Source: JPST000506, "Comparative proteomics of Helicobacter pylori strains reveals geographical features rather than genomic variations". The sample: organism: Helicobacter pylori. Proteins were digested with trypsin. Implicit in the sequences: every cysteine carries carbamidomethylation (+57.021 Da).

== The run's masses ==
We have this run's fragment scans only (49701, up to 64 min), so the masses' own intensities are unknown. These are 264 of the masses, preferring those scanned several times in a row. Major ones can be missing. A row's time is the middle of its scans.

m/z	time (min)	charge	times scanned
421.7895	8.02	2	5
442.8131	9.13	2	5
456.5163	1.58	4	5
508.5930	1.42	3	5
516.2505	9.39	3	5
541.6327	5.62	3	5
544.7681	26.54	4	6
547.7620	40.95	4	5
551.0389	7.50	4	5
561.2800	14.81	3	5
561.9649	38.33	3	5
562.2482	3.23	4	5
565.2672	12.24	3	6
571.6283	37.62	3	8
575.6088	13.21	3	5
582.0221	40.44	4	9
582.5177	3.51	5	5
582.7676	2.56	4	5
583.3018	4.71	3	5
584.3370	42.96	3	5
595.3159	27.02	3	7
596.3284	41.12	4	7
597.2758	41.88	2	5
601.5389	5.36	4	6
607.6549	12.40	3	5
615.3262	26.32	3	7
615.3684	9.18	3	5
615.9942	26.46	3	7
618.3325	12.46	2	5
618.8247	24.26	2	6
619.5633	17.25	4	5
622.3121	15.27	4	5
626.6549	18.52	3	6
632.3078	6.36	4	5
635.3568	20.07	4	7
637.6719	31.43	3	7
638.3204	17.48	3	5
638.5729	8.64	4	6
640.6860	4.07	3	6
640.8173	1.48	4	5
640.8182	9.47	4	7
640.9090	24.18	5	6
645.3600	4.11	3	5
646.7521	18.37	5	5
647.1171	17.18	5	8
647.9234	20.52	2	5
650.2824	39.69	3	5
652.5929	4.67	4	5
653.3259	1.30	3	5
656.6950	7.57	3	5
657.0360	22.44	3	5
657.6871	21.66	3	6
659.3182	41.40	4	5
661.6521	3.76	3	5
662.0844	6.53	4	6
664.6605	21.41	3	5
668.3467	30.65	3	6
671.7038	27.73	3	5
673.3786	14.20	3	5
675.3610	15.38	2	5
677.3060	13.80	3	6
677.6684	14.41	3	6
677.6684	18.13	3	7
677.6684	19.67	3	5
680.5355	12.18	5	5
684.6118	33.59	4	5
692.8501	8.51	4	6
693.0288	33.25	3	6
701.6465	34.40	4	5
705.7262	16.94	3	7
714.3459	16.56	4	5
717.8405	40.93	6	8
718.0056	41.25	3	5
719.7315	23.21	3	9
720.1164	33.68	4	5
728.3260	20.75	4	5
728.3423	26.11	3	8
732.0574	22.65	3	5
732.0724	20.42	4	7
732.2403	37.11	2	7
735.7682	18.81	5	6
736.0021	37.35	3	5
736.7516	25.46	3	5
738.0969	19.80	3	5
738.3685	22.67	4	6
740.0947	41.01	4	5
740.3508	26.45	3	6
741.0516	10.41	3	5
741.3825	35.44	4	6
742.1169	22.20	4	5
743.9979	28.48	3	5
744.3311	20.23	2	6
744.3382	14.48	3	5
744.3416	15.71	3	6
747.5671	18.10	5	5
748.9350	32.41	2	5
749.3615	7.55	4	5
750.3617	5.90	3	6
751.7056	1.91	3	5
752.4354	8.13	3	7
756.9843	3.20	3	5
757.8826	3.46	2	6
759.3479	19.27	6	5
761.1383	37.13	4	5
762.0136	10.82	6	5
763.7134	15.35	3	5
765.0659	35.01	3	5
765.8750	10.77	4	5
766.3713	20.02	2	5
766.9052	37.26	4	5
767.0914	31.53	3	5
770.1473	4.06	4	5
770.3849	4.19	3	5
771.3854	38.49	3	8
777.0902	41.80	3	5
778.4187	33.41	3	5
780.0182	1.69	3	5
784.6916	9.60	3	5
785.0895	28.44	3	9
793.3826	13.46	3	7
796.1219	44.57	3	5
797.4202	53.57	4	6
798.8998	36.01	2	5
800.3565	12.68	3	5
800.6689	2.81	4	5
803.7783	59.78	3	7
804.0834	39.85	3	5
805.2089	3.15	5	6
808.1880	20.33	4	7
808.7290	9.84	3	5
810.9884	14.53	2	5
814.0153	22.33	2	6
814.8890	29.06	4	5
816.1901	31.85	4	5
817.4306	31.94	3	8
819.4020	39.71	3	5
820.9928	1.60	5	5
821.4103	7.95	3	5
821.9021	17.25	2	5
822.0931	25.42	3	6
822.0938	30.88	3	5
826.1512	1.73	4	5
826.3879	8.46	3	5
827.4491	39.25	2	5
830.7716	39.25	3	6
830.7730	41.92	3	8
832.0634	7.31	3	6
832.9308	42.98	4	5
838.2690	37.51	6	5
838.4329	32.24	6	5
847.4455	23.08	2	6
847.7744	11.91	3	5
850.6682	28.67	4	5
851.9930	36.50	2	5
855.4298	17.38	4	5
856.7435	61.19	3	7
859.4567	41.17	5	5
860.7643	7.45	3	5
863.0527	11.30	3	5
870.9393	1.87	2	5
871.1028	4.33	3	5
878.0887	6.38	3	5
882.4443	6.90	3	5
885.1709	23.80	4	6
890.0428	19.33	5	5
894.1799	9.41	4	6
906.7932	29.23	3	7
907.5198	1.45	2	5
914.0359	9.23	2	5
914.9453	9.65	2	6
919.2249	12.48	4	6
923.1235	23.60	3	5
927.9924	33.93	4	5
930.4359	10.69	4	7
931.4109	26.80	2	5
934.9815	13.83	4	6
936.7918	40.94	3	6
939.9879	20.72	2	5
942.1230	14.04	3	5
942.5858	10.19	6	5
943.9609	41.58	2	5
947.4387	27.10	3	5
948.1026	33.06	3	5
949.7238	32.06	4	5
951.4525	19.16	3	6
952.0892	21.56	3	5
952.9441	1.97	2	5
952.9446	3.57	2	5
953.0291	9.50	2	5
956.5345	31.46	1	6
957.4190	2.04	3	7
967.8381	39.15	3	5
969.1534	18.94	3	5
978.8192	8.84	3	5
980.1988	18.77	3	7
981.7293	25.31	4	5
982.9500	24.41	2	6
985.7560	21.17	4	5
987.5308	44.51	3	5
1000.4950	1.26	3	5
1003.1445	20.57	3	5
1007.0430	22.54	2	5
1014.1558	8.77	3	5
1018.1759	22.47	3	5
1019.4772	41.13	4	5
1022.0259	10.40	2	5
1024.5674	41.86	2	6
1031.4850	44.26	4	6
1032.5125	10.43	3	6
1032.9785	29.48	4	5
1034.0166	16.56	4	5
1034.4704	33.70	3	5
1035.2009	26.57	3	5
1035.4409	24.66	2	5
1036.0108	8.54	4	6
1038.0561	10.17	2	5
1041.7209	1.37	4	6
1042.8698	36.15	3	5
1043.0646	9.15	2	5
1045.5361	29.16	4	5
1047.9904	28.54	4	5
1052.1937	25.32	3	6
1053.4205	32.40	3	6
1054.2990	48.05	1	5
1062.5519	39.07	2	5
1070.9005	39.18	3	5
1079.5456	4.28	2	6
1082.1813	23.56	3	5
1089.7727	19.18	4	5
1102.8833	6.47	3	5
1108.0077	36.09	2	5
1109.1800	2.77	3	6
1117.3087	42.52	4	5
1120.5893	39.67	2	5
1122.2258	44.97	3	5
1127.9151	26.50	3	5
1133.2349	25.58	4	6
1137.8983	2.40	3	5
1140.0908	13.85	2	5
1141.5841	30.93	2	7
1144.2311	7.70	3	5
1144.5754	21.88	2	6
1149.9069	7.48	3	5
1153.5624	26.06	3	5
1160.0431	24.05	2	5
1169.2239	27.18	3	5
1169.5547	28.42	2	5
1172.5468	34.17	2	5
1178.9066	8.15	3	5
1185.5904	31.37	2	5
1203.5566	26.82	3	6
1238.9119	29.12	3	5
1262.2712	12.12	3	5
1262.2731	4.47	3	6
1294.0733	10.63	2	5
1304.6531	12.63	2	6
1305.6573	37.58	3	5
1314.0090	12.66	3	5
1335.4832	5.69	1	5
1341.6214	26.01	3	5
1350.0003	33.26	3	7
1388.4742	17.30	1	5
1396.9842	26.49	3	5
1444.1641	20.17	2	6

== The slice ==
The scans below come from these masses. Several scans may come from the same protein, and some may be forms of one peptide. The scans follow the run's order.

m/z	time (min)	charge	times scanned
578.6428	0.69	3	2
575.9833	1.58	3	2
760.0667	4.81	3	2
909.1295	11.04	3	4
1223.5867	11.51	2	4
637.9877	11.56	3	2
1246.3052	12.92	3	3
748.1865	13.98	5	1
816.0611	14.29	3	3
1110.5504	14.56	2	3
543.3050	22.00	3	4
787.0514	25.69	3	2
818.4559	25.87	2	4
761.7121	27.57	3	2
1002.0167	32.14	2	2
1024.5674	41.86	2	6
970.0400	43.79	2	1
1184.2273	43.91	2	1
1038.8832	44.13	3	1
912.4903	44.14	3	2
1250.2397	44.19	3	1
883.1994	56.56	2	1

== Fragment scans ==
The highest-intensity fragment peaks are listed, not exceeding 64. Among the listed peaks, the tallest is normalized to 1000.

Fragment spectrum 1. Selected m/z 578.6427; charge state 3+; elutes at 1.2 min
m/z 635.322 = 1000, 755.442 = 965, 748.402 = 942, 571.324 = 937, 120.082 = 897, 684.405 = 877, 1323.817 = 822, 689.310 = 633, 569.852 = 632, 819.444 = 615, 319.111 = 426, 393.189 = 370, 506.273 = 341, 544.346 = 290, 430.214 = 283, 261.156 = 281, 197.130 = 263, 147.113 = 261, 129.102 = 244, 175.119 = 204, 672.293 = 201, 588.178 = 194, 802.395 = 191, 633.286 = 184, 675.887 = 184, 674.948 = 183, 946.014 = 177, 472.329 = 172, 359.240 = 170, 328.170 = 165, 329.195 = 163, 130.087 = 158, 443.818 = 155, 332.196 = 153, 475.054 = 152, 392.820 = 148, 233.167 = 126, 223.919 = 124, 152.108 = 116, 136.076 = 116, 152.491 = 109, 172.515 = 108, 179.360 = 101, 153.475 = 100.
Suggested sequence: MNLAMQLLALEIAM[Oxidation]R [0.99]
Identified fragments: 175.119: y1 | 329.195: y3-CH4SO | 393.189: y3 | 430.214: b4 | 506.273: y4 | 571.324: y5-CH4SO | 635.322: y5 | 672.293: b6-NH3 | 684.405: y6-CH4SO | 689.310: b6 | 748.402: y6 | 755.442: y7-CH4SO | 802.395: b7 | 819.444: y7

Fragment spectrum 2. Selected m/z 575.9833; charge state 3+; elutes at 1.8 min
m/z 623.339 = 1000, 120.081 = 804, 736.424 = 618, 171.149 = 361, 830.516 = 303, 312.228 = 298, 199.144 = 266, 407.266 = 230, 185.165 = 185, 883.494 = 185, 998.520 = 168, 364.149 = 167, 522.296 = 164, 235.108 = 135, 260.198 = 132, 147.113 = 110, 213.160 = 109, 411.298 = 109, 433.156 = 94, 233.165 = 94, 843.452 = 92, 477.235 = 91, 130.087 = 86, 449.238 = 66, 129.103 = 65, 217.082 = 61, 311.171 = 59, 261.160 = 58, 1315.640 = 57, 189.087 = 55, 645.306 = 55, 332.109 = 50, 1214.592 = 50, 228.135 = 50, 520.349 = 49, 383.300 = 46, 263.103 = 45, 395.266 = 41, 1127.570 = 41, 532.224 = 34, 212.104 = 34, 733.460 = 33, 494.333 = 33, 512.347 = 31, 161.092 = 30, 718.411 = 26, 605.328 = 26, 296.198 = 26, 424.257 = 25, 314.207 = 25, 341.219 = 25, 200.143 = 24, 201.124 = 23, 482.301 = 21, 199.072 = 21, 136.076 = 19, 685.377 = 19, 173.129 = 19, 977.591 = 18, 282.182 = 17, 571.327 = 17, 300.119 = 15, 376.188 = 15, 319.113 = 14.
Suggested sequence: VVLVTSEDFLTDFLK [0.99]
Identified fragments: 120.081: F immonium | 129.103: y1-H2O | 130.087: y1-NH3 | 147.113: y1 | 161.092: internal TS-CO | 171.149: a2 | 173.129: internal VT-CO | 185.165: internal VL-CO | 189.087: internal TS | 199.072: internal SE-H2O | 199.144: b2 | 201.124: internal VT | 213.160: internal VL | 217.082: internal SE | 233.165: internal FL-CO | 235.108: internal DF-CO | 260.198: y2 | 261.160: internal FL | 263.103: internal DF | 296.198: internal LVT-H2O | 312.228: b3 | 314.207: internal LVT | 332.109: internal SED | 364.149: internal TDF | 376.188: internal DFL | 383.300: a4 | 407.266: y3 | 411.298: b4 | 433.156: internal TSED | 477.235: internal DFLT | 494.333: b5-H2O | 512.347: b5 | 522.296: y4 | 605.328: y5-H2O | 623.339: y5 | 718.411: y6-H2O | 736.424: y6 | 843.452: b8 | 883.494: y7 | 998.520: y8 | 1127.570: y9 | 1214.592: y10 | 1315.640: y11

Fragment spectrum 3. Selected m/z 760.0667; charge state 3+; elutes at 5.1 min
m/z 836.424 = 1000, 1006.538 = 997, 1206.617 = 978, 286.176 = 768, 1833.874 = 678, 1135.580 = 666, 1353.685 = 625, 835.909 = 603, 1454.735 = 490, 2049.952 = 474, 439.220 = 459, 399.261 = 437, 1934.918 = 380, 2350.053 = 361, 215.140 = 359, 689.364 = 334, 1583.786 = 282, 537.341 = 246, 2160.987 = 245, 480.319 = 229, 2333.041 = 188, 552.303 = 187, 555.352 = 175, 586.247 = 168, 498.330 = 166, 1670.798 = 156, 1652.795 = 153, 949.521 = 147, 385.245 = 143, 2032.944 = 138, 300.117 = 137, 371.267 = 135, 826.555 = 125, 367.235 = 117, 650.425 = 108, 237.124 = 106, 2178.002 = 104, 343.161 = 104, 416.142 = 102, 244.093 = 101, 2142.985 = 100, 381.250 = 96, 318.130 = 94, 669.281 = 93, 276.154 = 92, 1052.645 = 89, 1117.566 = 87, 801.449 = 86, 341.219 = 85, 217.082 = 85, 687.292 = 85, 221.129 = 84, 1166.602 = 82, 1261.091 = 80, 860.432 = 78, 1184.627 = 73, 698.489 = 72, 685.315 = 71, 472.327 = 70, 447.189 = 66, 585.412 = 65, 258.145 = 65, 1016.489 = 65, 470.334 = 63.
Suggested sequence: FKEPDFSFNNPEQLLALIR [0.90]
Identified fragments: 472.327: y4 | 585.412: y5 | 698.489: y6 | 826.555: y7 | 1052.645: y9

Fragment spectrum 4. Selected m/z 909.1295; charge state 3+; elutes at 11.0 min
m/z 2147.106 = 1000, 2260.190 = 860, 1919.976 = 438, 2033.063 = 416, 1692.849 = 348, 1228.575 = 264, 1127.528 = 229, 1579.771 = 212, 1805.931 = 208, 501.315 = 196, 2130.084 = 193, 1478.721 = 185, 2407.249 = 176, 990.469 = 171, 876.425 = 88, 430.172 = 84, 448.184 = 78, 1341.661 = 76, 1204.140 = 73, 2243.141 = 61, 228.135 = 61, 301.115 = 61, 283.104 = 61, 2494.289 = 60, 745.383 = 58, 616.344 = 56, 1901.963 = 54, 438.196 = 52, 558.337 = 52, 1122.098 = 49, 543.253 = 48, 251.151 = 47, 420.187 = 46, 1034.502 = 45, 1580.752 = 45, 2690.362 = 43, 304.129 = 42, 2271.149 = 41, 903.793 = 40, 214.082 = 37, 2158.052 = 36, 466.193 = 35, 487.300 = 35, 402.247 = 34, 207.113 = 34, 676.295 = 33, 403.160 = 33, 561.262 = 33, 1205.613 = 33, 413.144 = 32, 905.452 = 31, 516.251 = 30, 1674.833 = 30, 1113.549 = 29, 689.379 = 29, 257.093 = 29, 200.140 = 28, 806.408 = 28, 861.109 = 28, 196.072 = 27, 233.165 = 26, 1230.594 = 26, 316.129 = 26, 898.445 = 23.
Suggested sequence: GSSSFLNLNILTHLTHNMEDVLNR [0.99]
Identified fragments: 200.140: internal LN-CO | 214.082: b3-H2O | 228.135: internal LN | 251.151: internal HL | 301.115: b4-H2O | 402.247: y3 | 438.196: a5 | 448.184: b5-H2O | 466.193: b5 | 501.315: y4 | 561.262: b6-H2O | 616.344: y5 | 676.295: b7-NH3 | 745.383: y6 | 806.408: b8 | 861.109: y22+++ | 876.425: y7 | 990.469: y8 | 1127.528: y9 | 1204.140: y20++ | 1228.575: y10 | 1341.661: y11 | 1478.721: y12 | 1579.771: y13 | 1674.833: y14-H2O | 1692.849: y14 | 1805.931: y15 | 1901.963: y16-H2O | 1919.976: y16 | 2033.063: y17 | 2130.084: y18-NH3 | 2147.106: y18 | 2260.190: y19 | 2407.249: y20 | 2494.289: y21

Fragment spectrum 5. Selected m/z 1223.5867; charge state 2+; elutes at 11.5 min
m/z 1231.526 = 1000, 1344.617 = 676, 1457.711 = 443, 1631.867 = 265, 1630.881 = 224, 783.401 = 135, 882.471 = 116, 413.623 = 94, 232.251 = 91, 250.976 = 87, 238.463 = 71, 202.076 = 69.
Suggested sequence: ILVCGMSDILLSDMDYSLSSAR [0.60]; alternatively other [0.40]
Identified fragments: 783.401: y7 | 1231.526: y11 | 1344.617: y12 | 1457.711: y13

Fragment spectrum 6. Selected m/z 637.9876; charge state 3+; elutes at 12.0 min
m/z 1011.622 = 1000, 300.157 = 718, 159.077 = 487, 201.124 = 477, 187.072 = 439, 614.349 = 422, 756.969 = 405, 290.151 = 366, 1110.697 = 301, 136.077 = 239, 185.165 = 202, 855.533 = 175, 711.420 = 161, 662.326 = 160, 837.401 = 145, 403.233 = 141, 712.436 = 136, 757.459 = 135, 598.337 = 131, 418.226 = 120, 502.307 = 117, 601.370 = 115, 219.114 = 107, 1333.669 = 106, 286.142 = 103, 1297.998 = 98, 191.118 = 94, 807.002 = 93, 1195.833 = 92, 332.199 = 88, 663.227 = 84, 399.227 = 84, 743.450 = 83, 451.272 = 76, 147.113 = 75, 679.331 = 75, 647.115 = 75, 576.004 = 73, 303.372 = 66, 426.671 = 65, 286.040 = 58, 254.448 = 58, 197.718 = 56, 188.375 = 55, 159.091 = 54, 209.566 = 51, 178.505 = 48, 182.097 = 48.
Suggested sequence: no confident match
Seems to contain ions of: DALVAFALVGVLKPVVGDK, 3+, precursor 637.72. Ions: 147.113: y1 | 187.072: b2 | 300.157: b3 | 399.227: b4 | 418.226: y4 | 614.349: y6 | 855.533: y8 | 1011.622: y10

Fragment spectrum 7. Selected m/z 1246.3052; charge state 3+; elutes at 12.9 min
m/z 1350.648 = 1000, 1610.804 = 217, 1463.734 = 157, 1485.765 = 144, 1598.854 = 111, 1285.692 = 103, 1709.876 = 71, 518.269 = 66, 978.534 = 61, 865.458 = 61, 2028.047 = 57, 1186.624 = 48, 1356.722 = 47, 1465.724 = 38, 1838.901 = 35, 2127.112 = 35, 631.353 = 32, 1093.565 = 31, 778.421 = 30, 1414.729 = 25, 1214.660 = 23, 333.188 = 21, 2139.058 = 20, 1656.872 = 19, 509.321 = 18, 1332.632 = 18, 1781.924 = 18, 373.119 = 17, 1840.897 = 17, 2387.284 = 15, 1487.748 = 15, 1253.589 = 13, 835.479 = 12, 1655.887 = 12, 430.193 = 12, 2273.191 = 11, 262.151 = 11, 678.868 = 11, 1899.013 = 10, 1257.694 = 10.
Suggested sequence: APALRPTQTSYVAEIGSGVEVFLPCDLSFLGQASR [0.99]
Identified fragments: 262.151: y2 | 333.188: y3 | 373.119: internal PCD | 509.321: b5 | 518.269: y5 | 631.353: y6 | 678.868: b13++ | 778.421: y7 | 835.479: b8 | 865.458: y8 | 978.534: y9 | 1093.565: y10 | 1186.624: b11 | 1253.589: y11 | 1257.694: a12 | 1285.692: b12 | 1332.632: y12-H2O | 1350.648: y12 | 1356.722: b13 | 1463.734: y13 | 1485.765: b14 | 1598.854: b15 | 1610.804: y14 | 1655.887: b16 | 1709.876: y15 | 1838.901: y16 | 1899.013: b19 | 2028.047: b20 | 2127.112: b21 | 2139.058: y20 | 2387.284: b23

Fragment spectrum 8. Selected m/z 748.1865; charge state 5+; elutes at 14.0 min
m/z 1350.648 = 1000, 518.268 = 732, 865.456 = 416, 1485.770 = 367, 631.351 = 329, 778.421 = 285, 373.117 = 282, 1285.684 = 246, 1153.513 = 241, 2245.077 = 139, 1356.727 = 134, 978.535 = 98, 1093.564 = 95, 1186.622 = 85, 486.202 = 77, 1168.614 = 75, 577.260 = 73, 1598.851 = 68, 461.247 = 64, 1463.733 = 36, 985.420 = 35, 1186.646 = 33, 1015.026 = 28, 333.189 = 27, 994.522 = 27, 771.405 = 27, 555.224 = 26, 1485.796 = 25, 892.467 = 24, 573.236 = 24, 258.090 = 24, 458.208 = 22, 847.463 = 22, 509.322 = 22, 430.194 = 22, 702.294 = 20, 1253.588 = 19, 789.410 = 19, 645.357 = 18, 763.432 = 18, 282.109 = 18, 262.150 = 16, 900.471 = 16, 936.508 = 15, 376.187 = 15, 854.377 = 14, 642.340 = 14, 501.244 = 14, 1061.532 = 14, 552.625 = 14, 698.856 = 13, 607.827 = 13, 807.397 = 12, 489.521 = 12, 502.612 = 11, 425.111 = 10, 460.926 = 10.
The same neutral mass as scan 7, at another charge. Recurring here: scan 7's y6, y7, y8, y9, y10, y11, y12 and y13.
Suggested sequence: APALRPTQTSYVAEIGSGVEVFLPCDLSFLGQASR [0.99]
Identified fragments: 258.090: internal PC | 262.150: y2 | 333.189: y3 | 373.117: internal PCD | 376.187: internal EVF | 461.247: y4 | 486.202: internal LPCD | 501.244: y5-NH3 | 509.322: b5 | 518.268: y5 | 573.236: internal PCDLS | 631.351: y6 | 778.421: y7 | 865.456: y8 | 900.471: b18++ | 978.535: y9 | 1093.564: y10 | 1168.614: b11-H2O | 1186.622: b11 | 1253.588: y11 | 1285.684: b12 | 1350.648: y12 | 1356.727: b13 | 1463.733: y13 | 1485.770: b14 | 1598.851: b15

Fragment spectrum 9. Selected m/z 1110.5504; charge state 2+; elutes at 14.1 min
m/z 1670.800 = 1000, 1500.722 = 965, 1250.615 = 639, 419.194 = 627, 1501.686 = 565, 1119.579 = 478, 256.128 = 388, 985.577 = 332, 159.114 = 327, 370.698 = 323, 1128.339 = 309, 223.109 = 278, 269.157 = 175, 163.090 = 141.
Suggested sequence: SVSYIGLSYMSDMLANEIVK [0.60]; alternatively other [0.40]
Identified fragments: 159.114: a2 | 256.128: b3-H2O | 419.194: b4-H2O | 1119.579: y10 | 1250.615: y11 | 1500.722: y13 | 1670.800: y15

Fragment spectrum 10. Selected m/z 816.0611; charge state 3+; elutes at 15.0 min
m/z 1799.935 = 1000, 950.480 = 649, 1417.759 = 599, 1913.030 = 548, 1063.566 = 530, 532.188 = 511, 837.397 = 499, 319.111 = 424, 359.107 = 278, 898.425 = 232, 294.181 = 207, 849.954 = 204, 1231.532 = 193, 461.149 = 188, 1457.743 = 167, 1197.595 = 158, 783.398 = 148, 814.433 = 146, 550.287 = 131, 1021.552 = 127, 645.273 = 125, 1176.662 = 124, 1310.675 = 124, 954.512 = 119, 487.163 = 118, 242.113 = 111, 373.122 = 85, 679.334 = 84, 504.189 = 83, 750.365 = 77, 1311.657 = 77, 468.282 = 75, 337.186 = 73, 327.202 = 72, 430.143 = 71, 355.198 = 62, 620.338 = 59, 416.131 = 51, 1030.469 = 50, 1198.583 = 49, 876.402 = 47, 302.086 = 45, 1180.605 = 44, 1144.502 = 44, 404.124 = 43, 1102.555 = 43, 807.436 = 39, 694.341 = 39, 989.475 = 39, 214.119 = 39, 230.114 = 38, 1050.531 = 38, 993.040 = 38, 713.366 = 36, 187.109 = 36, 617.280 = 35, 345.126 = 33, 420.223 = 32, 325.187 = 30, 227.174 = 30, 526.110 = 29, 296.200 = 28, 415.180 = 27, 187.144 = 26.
Suggested sequence: ILVCGMSDILLSDMDYSLSSAR [0.90]
Identified fragments: 227.174: b2 | 420.223: y4 | 620.338: y6 | 783.398: y7 | 876.402: b8 | 898.425: y8 | 989.475: b9 | 1102.555: b10 | 1144.502: y10 | 1231.532: y11

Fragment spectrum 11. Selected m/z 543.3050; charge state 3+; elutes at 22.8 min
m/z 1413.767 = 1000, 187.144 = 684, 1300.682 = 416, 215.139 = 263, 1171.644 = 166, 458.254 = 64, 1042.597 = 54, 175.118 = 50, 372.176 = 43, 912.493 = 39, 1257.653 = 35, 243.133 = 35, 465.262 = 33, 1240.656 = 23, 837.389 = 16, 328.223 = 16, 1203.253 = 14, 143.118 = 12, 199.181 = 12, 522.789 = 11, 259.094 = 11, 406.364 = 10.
Suggested sequence: TLLEEIMALRPWR [0.99]
Identified fragments: 175.118: y1 | 187.144: a2 | 215.139: b2 | 243.133: internal LE | 259.094: internal EE | 328.223: b3 | 372.176: internal LEE | 458.254: y3 | 465.262: y7++ | 912.493: y7-NH3 | 1042.597: y8 | 1171.644: y9 | 1300.682: y10 | 1413.767: y11

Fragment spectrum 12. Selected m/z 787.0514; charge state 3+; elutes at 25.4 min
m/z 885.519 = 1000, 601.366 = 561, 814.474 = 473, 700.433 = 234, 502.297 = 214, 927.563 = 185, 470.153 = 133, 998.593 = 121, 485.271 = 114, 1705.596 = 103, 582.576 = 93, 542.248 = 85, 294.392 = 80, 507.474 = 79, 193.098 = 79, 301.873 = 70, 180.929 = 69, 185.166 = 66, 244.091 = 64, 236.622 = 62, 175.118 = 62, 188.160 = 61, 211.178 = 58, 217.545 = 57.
Suggested sequence: unidentified

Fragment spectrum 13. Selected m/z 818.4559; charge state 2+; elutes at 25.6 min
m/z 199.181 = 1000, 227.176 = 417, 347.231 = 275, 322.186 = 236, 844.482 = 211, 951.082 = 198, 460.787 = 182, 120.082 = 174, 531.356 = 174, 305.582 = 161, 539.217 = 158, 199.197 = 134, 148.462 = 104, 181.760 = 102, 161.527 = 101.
Suggested sequence: LLLQDFEM[Oxidation]VALSLK [0.60]; alternatively other [0.40]
Identified fragments: 120.082: F immonium | 199.181: a2 | 227.176: b2 | 347.231: y3 | 531.356: y5

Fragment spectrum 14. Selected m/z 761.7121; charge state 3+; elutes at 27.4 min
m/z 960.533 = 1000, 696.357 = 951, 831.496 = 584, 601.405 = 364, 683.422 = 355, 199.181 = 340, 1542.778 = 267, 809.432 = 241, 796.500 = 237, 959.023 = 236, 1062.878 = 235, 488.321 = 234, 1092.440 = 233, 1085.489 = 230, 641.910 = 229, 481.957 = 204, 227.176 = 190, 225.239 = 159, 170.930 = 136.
Suggested sequence: LLEWLNNEM[Oxidation]DSLISSDFLK [0.60]; alternatively other [0.40]
Identified fragments: 199.181: a2 | 227.176: b2 | 696.357: y6 | 809.432: y7

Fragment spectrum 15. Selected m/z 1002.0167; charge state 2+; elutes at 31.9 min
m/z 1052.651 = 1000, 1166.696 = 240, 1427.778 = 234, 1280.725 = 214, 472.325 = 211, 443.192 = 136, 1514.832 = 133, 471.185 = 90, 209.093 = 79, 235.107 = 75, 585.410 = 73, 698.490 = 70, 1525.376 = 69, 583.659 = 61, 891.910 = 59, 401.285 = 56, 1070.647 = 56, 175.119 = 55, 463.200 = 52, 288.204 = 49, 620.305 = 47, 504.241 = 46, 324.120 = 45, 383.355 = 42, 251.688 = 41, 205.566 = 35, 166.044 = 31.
Against scan 3, this peptide measures about 275.16 Da lighter. Shared peaks include scan 3's y4, y5, y6 and y9.
Suggested sequence: EPDFSFNNPEQLLALIR [0.99]
Identified fragments: 175.119: y1 | 209.093: b2-H2O | 235.107: internal FS | 288.204: y2 | 324.120: b3-H2O | 401.285: y3 | 471.185: b4-H2O | 472.325: y4 | 585.410: y5 | 698.490: y6 | 1052.651: y9 | 1166.696: y10 | 1280.725: y11 | 1514.832: y13

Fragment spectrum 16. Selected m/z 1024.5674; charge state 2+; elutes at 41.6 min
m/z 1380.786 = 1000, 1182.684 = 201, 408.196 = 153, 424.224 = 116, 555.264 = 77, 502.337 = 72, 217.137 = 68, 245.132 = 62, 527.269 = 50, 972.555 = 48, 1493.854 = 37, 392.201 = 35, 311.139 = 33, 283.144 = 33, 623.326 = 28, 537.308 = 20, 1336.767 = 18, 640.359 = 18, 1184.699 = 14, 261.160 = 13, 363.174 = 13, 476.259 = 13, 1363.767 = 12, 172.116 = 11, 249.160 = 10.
Suggested sequence: MLYFLPTPIGNLADITLR [0.90]
Identified fragments: 217.137: a2 | 245.132: b2 | 261.160: internal FL | 283.144: internal YF-CO | 311.139: internal YF | 408.196: b3 | 424.224: internal LYF | 502.337: y4 | 527.269: a4 | 537.308: internal LYFL | 555.264: b4 | 972.555: y9 | 1182.684: y11 | 1363.767: y13-NH3 | 1380.786: y13

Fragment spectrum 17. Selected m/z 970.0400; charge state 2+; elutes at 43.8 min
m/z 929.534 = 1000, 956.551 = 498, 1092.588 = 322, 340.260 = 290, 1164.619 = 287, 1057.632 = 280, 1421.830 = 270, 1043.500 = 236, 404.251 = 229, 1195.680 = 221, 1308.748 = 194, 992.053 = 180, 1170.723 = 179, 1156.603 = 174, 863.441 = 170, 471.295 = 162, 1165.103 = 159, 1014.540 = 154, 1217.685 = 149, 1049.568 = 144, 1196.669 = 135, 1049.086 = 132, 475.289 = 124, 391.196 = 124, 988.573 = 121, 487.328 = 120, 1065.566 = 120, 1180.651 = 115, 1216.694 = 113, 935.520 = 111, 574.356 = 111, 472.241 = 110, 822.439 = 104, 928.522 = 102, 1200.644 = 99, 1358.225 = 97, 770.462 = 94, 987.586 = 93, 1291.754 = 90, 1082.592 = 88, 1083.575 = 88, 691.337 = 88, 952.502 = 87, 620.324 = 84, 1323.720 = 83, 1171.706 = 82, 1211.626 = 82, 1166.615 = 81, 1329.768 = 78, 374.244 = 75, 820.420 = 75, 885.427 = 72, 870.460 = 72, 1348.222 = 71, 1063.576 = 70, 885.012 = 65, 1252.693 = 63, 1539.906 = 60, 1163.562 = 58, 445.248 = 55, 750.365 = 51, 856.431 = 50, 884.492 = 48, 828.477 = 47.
Suggested sequence: none found

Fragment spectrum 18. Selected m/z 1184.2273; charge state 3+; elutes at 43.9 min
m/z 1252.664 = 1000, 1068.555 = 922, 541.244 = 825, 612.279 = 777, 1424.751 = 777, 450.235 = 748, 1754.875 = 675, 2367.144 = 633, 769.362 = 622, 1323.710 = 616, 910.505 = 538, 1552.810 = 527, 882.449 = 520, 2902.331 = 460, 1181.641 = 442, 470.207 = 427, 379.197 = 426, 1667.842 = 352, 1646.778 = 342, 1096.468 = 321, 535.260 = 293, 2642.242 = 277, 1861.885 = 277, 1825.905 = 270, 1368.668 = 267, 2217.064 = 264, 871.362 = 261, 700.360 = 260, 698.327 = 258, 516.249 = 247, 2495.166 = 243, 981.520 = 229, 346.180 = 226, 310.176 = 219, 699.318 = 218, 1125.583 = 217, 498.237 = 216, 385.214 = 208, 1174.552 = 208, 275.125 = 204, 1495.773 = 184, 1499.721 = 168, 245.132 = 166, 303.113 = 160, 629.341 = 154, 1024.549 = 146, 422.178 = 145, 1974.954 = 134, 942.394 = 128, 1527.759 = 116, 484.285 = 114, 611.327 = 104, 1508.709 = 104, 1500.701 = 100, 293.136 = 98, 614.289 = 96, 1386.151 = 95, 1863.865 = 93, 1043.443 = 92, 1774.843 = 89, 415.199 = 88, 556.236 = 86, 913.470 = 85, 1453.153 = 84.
Suggested sequence: MITSTIMEFFMGGQLSQFMDQTNPLSEVTHK at M+2 [0.99]
Identified fragments: 245.132: b2 | 346.180: b3 | 385.214: y3 | 415.199: b4-H2O | 484.285: y4 | 516.249: b5-H2O | 629.341: b6-H2O | 700.360: y6 | 910.505: y8 | 1024.549: y9 | 1125.583: y10 | 1174.552: y21++ | 1368.668: y12 | 1386.151: y24++ | 1499.721: y13 | 1646.778: y14 | 1774.843: b16 | 1861.885: y16 | 1974.954: y17 | 2217.064: y20 | 2495.166: y22 | 2642.242: y23 | 2902.331: y25

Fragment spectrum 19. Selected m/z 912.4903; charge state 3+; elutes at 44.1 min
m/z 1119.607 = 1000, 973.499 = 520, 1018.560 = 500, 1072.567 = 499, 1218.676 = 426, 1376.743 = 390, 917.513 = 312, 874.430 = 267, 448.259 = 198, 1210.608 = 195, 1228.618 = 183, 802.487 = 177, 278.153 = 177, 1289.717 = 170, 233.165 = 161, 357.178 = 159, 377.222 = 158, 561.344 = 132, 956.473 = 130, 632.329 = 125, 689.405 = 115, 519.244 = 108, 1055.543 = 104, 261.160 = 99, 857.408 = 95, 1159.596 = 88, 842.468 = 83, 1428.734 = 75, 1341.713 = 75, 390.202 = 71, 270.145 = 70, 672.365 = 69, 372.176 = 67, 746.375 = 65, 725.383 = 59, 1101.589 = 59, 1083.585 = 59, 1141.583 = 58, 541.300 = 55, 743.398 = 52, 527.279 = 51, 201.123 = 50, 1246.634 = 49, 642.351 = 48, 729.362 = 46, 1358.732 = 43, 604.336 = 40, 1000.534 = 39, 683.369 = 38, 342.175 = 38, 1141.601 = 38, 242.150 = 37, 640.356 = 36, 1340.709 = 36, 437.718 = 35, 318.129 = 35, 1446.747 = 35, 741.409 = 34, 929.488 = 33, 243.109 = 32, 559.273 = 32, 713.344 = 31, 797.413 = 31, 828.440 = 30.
Suggested sequence: FLEELNQVVSSISAVTTDLQLAVMK [0.99]
Identified fragments: 201.123: internal SI | 233.165: a2 | 242.150: internal LQ | 243.109: internal NQ | 261.160: b2 | 278.153: y2 | 318.129: internal TTD | 342.175: internal NQV | 357.178: internal ELN | 372.176: internal LEE | 377.222: y3 | 390.202: b3 | 448.259: y4 | 519.244: b4 | 561.344: y5 | 604.336: a5 | 632.329: b5 | 689.405: y6 | 746.375: b6 | 802.487: y7 | 857.408: b7-NH3 | 874.430: b7 | 917.513: y8 | 956.473: b8-NH3 | 973.499: b8 | 1018.560: y9 | 1055.543: b9-NH3 | 1072.567: b9 | 1101.589: y10-H2O | 1119.607: y10 | 1141.583: b10-H2O | 1159.596: b10 | 1218.676: y11 | 1228.618: b11-H2O | 1246.634: b11 | 1289.717: y12 | 1341.713: b12-H2O | 1358.732: y13-H2O | 1376.743: y13 | 1428.734: b13-H2O | 1446.747: b13

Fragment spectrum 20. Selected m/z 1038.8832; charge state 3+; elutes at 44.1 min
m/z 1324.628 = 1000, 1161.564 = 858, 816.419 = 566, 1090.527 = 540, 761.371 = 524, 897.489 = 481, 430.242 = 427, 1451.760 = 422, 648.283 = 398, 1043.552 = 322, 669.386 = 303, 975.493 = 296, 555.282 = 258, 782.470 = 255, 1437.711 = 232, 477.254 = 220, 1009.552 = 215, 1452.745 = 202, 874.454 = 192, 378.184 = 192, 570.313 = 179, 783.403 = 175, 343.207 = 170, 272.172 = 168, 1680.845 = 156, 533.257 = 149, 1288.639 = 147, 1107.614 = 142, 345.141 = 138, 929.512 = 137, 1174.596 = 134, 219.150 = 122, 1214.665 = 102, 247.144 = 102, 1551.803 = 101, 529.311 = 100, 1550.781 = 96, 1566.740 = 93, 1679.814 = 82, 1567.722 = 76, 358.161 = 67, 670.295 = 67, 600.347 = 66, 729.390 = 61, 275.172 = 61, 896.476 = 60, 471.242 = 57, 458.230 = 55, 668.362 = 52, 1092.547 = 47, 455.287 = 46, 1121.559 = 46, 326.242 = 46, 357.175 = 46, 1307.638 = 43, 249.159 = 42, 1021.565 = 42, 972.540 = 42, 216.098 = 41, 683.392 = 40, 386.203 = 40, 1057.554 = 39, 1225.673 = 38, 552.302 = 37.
Suggested sequence: VLLEDVIDPITNEILLYADTLIDEEGAK [0.99]
Identified fragments: 216.098: internal TN | 275.172: y3 | 326.242: b3 | 345.141: internal TNE | 357.175: internal NEI | 358.161: internal LED | 386.203: y4-H2O | 455.287: b4 | 471.242: internal LLED | 533.257: y5 | 552.302: b5-H2O | 570.313: b5 | 648.283: y6 | 668.362: internal PITNEI | 669.386: b6 | 761.371: y7 | 782.470: b7 | 874.454: y8 | 897.489: b8 | 975.493: y9 | 1090.527: y10 | 1107.614: b10 | 1161.564: y11 | 1324.628: y12 | 1437.711: y13 | 1451.760: b13 | 1550.781: y14

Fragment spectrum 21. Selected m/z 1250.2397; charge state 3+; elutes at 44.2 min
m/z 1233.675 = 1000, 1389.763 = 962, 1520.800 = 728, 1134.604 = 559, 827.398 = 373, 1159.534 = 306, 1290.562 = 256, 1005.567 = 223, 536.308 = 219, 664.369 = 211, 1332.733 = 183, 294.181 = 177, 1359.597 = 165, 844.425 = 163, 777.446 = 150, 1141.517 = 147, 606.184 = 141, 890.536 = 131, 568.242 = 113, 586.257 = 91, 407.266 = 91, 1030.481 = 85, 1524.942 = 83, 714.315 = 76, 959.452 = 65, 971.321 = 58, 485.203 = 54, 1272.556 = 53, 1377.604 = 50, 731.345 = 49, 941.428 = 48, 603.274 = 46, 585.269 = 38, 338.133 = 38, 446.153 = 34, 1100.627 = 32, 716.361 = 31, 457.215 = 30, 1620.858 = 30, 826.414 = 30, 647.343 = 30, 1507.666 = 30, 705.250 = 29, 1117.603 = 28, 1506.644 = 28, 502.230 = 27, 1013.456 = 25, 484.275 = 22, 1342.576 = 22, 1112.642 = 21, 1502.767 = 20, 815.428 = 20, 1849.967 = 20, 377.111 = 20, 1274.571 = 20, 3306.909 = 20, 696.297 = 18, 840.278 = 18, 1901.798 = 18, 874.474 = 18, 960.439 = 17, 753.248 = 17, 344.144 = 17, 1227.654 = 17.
Suggested sequence: QPEFTQIDAEMSFCSENDVMGVVEDLLQEIFK [0.99]
Identified fragments: 294.181: y2 | 338.133: b3-NH3 | 344.144: internal VED | 377.111: internal CSE | 407.266: y3 | 446.153: internal SEND | 484.275: internal LLQE | 485.203: b4-NH3 | 502.230: b4 | 536.308: y4 | 585.269: b5-H2O | 586.257: b5-NH3 | 603.274: b5 | 647.343: y5-NH3 | 664.369: y5 | 714.315: b6-NH3 | 716.361: internal PEFTQI | 731.345: b6 | 777.446: y6 | 826.414: b7-H2O | 827.398: b7-NH3 | 844.425: b7 | 890.536: y7 | 941.428: b8-H2O | 959.452: b8 | 1005.567: y8 | 1013.456: b9-NH3 | 1030.481: b9 | 1134.604: y9 | 1141.517: b10-H2O | 1159.534: b10 | 1233.675: y10 | 1272.556: b11-H2O | 1290.562: b11 | 1332.733: y11 | 1359.597: b12-H2O | 1377.604: b12 | 1389.763: y12 | 1502.767: y13-H2O | 1506.644: b13-H2O | 1507.666: b13-NH3 | 1520.800: y13

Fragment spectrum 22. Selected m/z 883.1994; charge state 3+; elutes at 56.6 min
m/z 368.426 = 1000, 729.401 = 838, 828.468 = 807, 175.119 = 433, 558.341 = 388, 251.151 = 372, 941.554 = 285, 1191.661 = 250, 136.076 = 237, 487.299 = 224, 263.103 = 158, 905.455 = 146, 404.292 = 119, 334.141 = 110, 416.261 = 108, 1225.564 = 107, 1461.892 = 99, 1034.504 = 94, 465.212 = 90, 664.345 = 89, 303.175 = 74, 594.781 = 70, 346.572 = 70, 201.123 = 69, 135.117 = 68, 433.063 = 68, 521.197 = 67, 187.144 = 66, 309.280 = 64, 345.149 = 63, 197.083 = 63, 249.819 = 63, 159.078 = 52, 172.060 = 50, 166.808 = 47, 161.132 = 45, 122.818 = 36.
Suggested sequence: unknown

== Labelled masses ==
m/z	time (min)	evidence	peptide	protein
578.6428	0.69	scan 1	MNLAMQLLALEIAM[Oxidation]R	glmS
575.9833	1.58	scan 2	VVLVTSEDFLTDFLK	dnaA
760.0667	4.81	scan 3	FKEPDFSFNNPEQLLALIR	NYN domain-containing protein (A0A7K1P1D0)
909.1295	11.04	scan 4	GSSSFLNLNILTHLTHNMEDVLNR	cheAY
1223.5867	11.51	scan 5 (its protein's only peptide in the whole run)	ILVCGMSDILLSDMDYSLSSAR (uncertain)	Uncharacterized protein (A0A1V3AXA3), if the peptide is right (rests on one peptide)
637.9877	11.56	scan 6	unlabelled	-
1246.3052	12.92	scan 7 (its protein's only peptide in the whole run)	APALRPTQTSYVAEIGSGVEVFLPCDLSFLGQASR	Uncharacterized protein (A0ABD6QXL8) (rests on one peptide)
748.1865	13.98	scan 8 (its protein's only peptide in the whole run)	APALRPTQTSYVAEIGSGVEVFLPCDLSFLGQASR	Uncharacterized protein (A0ABD6QXL8) (rests on one peptide)
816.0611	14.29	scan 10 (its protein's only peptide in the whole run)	ILVCGMSDILLSDMDYSLSSAR	Uncharacterized protein (A0A1V3AXA3) (rests on one peptide)
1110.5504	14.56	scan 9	SVSYIGLSYMSDMLANEIVK (uncertain)	a variant or close relative of bamA, if the peptide is right
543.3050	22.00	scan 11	TLLEEIMALRPWR	cmoB
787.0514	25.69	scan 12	unlabelled	-
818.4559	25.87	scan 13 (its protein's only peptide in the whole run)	LLLQDFEM[Oxidation]VALSLK (uncertain)	serS, if the peptide is right (rests on one peptide)
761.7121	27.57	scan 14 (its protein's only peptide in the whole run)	LLEWLNNEM[Oxidation]DSLISSDFLK (uncertain)	Transporter substrate-binding domain-containing protein (A0A0K9MTS5), if the peptide is right (rests on one peptide)
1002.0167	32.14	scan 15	EPDFSFNNPEQLLALIR	NYN domain-containing protein (A0A7K1P1D0)
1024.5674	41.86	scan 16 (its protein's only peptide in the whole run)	MLYFLPTPIGNLADITLR	rsmI (rests on one peptide)
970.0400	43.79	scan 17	unlabelled	-
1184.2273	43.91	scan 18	MITSTIMEFFMGGQLSQFMDQTNPLSEVTHK at M+2	rpoBC
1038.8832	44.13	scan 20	VLLEDVIDPITNEILLYADTLIDEEGAK	rpoBC
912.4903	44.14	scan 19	FLEELNQVVSSISAVTTDLQLAVMK	cheAY
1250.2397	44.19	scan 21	QPEFTQIDAEMSFCSENDVMGVVEDLLQEIFK	a variant or close relative of aspS
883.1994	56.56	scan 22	unlabelled	-

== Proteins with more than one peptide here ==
- Scans 3 and 15: 2 peptides of NYN domain-containing protein (F7218_05405, A0A7K1P1D0). These scans cover residues 32-50 of its 267 residues.
- Scans 4 and 19: 2 peptides of Sensor histidine kinase CheAY (cheAY, O25153). These scans cover residues 51-74 and 304-328 of its 803 residues.
- Scans 18 and 20: 2 peptides of Bifunctional DNA-directed RNA polymerase subunit beta-beta' (rpoBC, O25806). These scans cover residues 511-541 and 2208-2235 of its 2890 residues.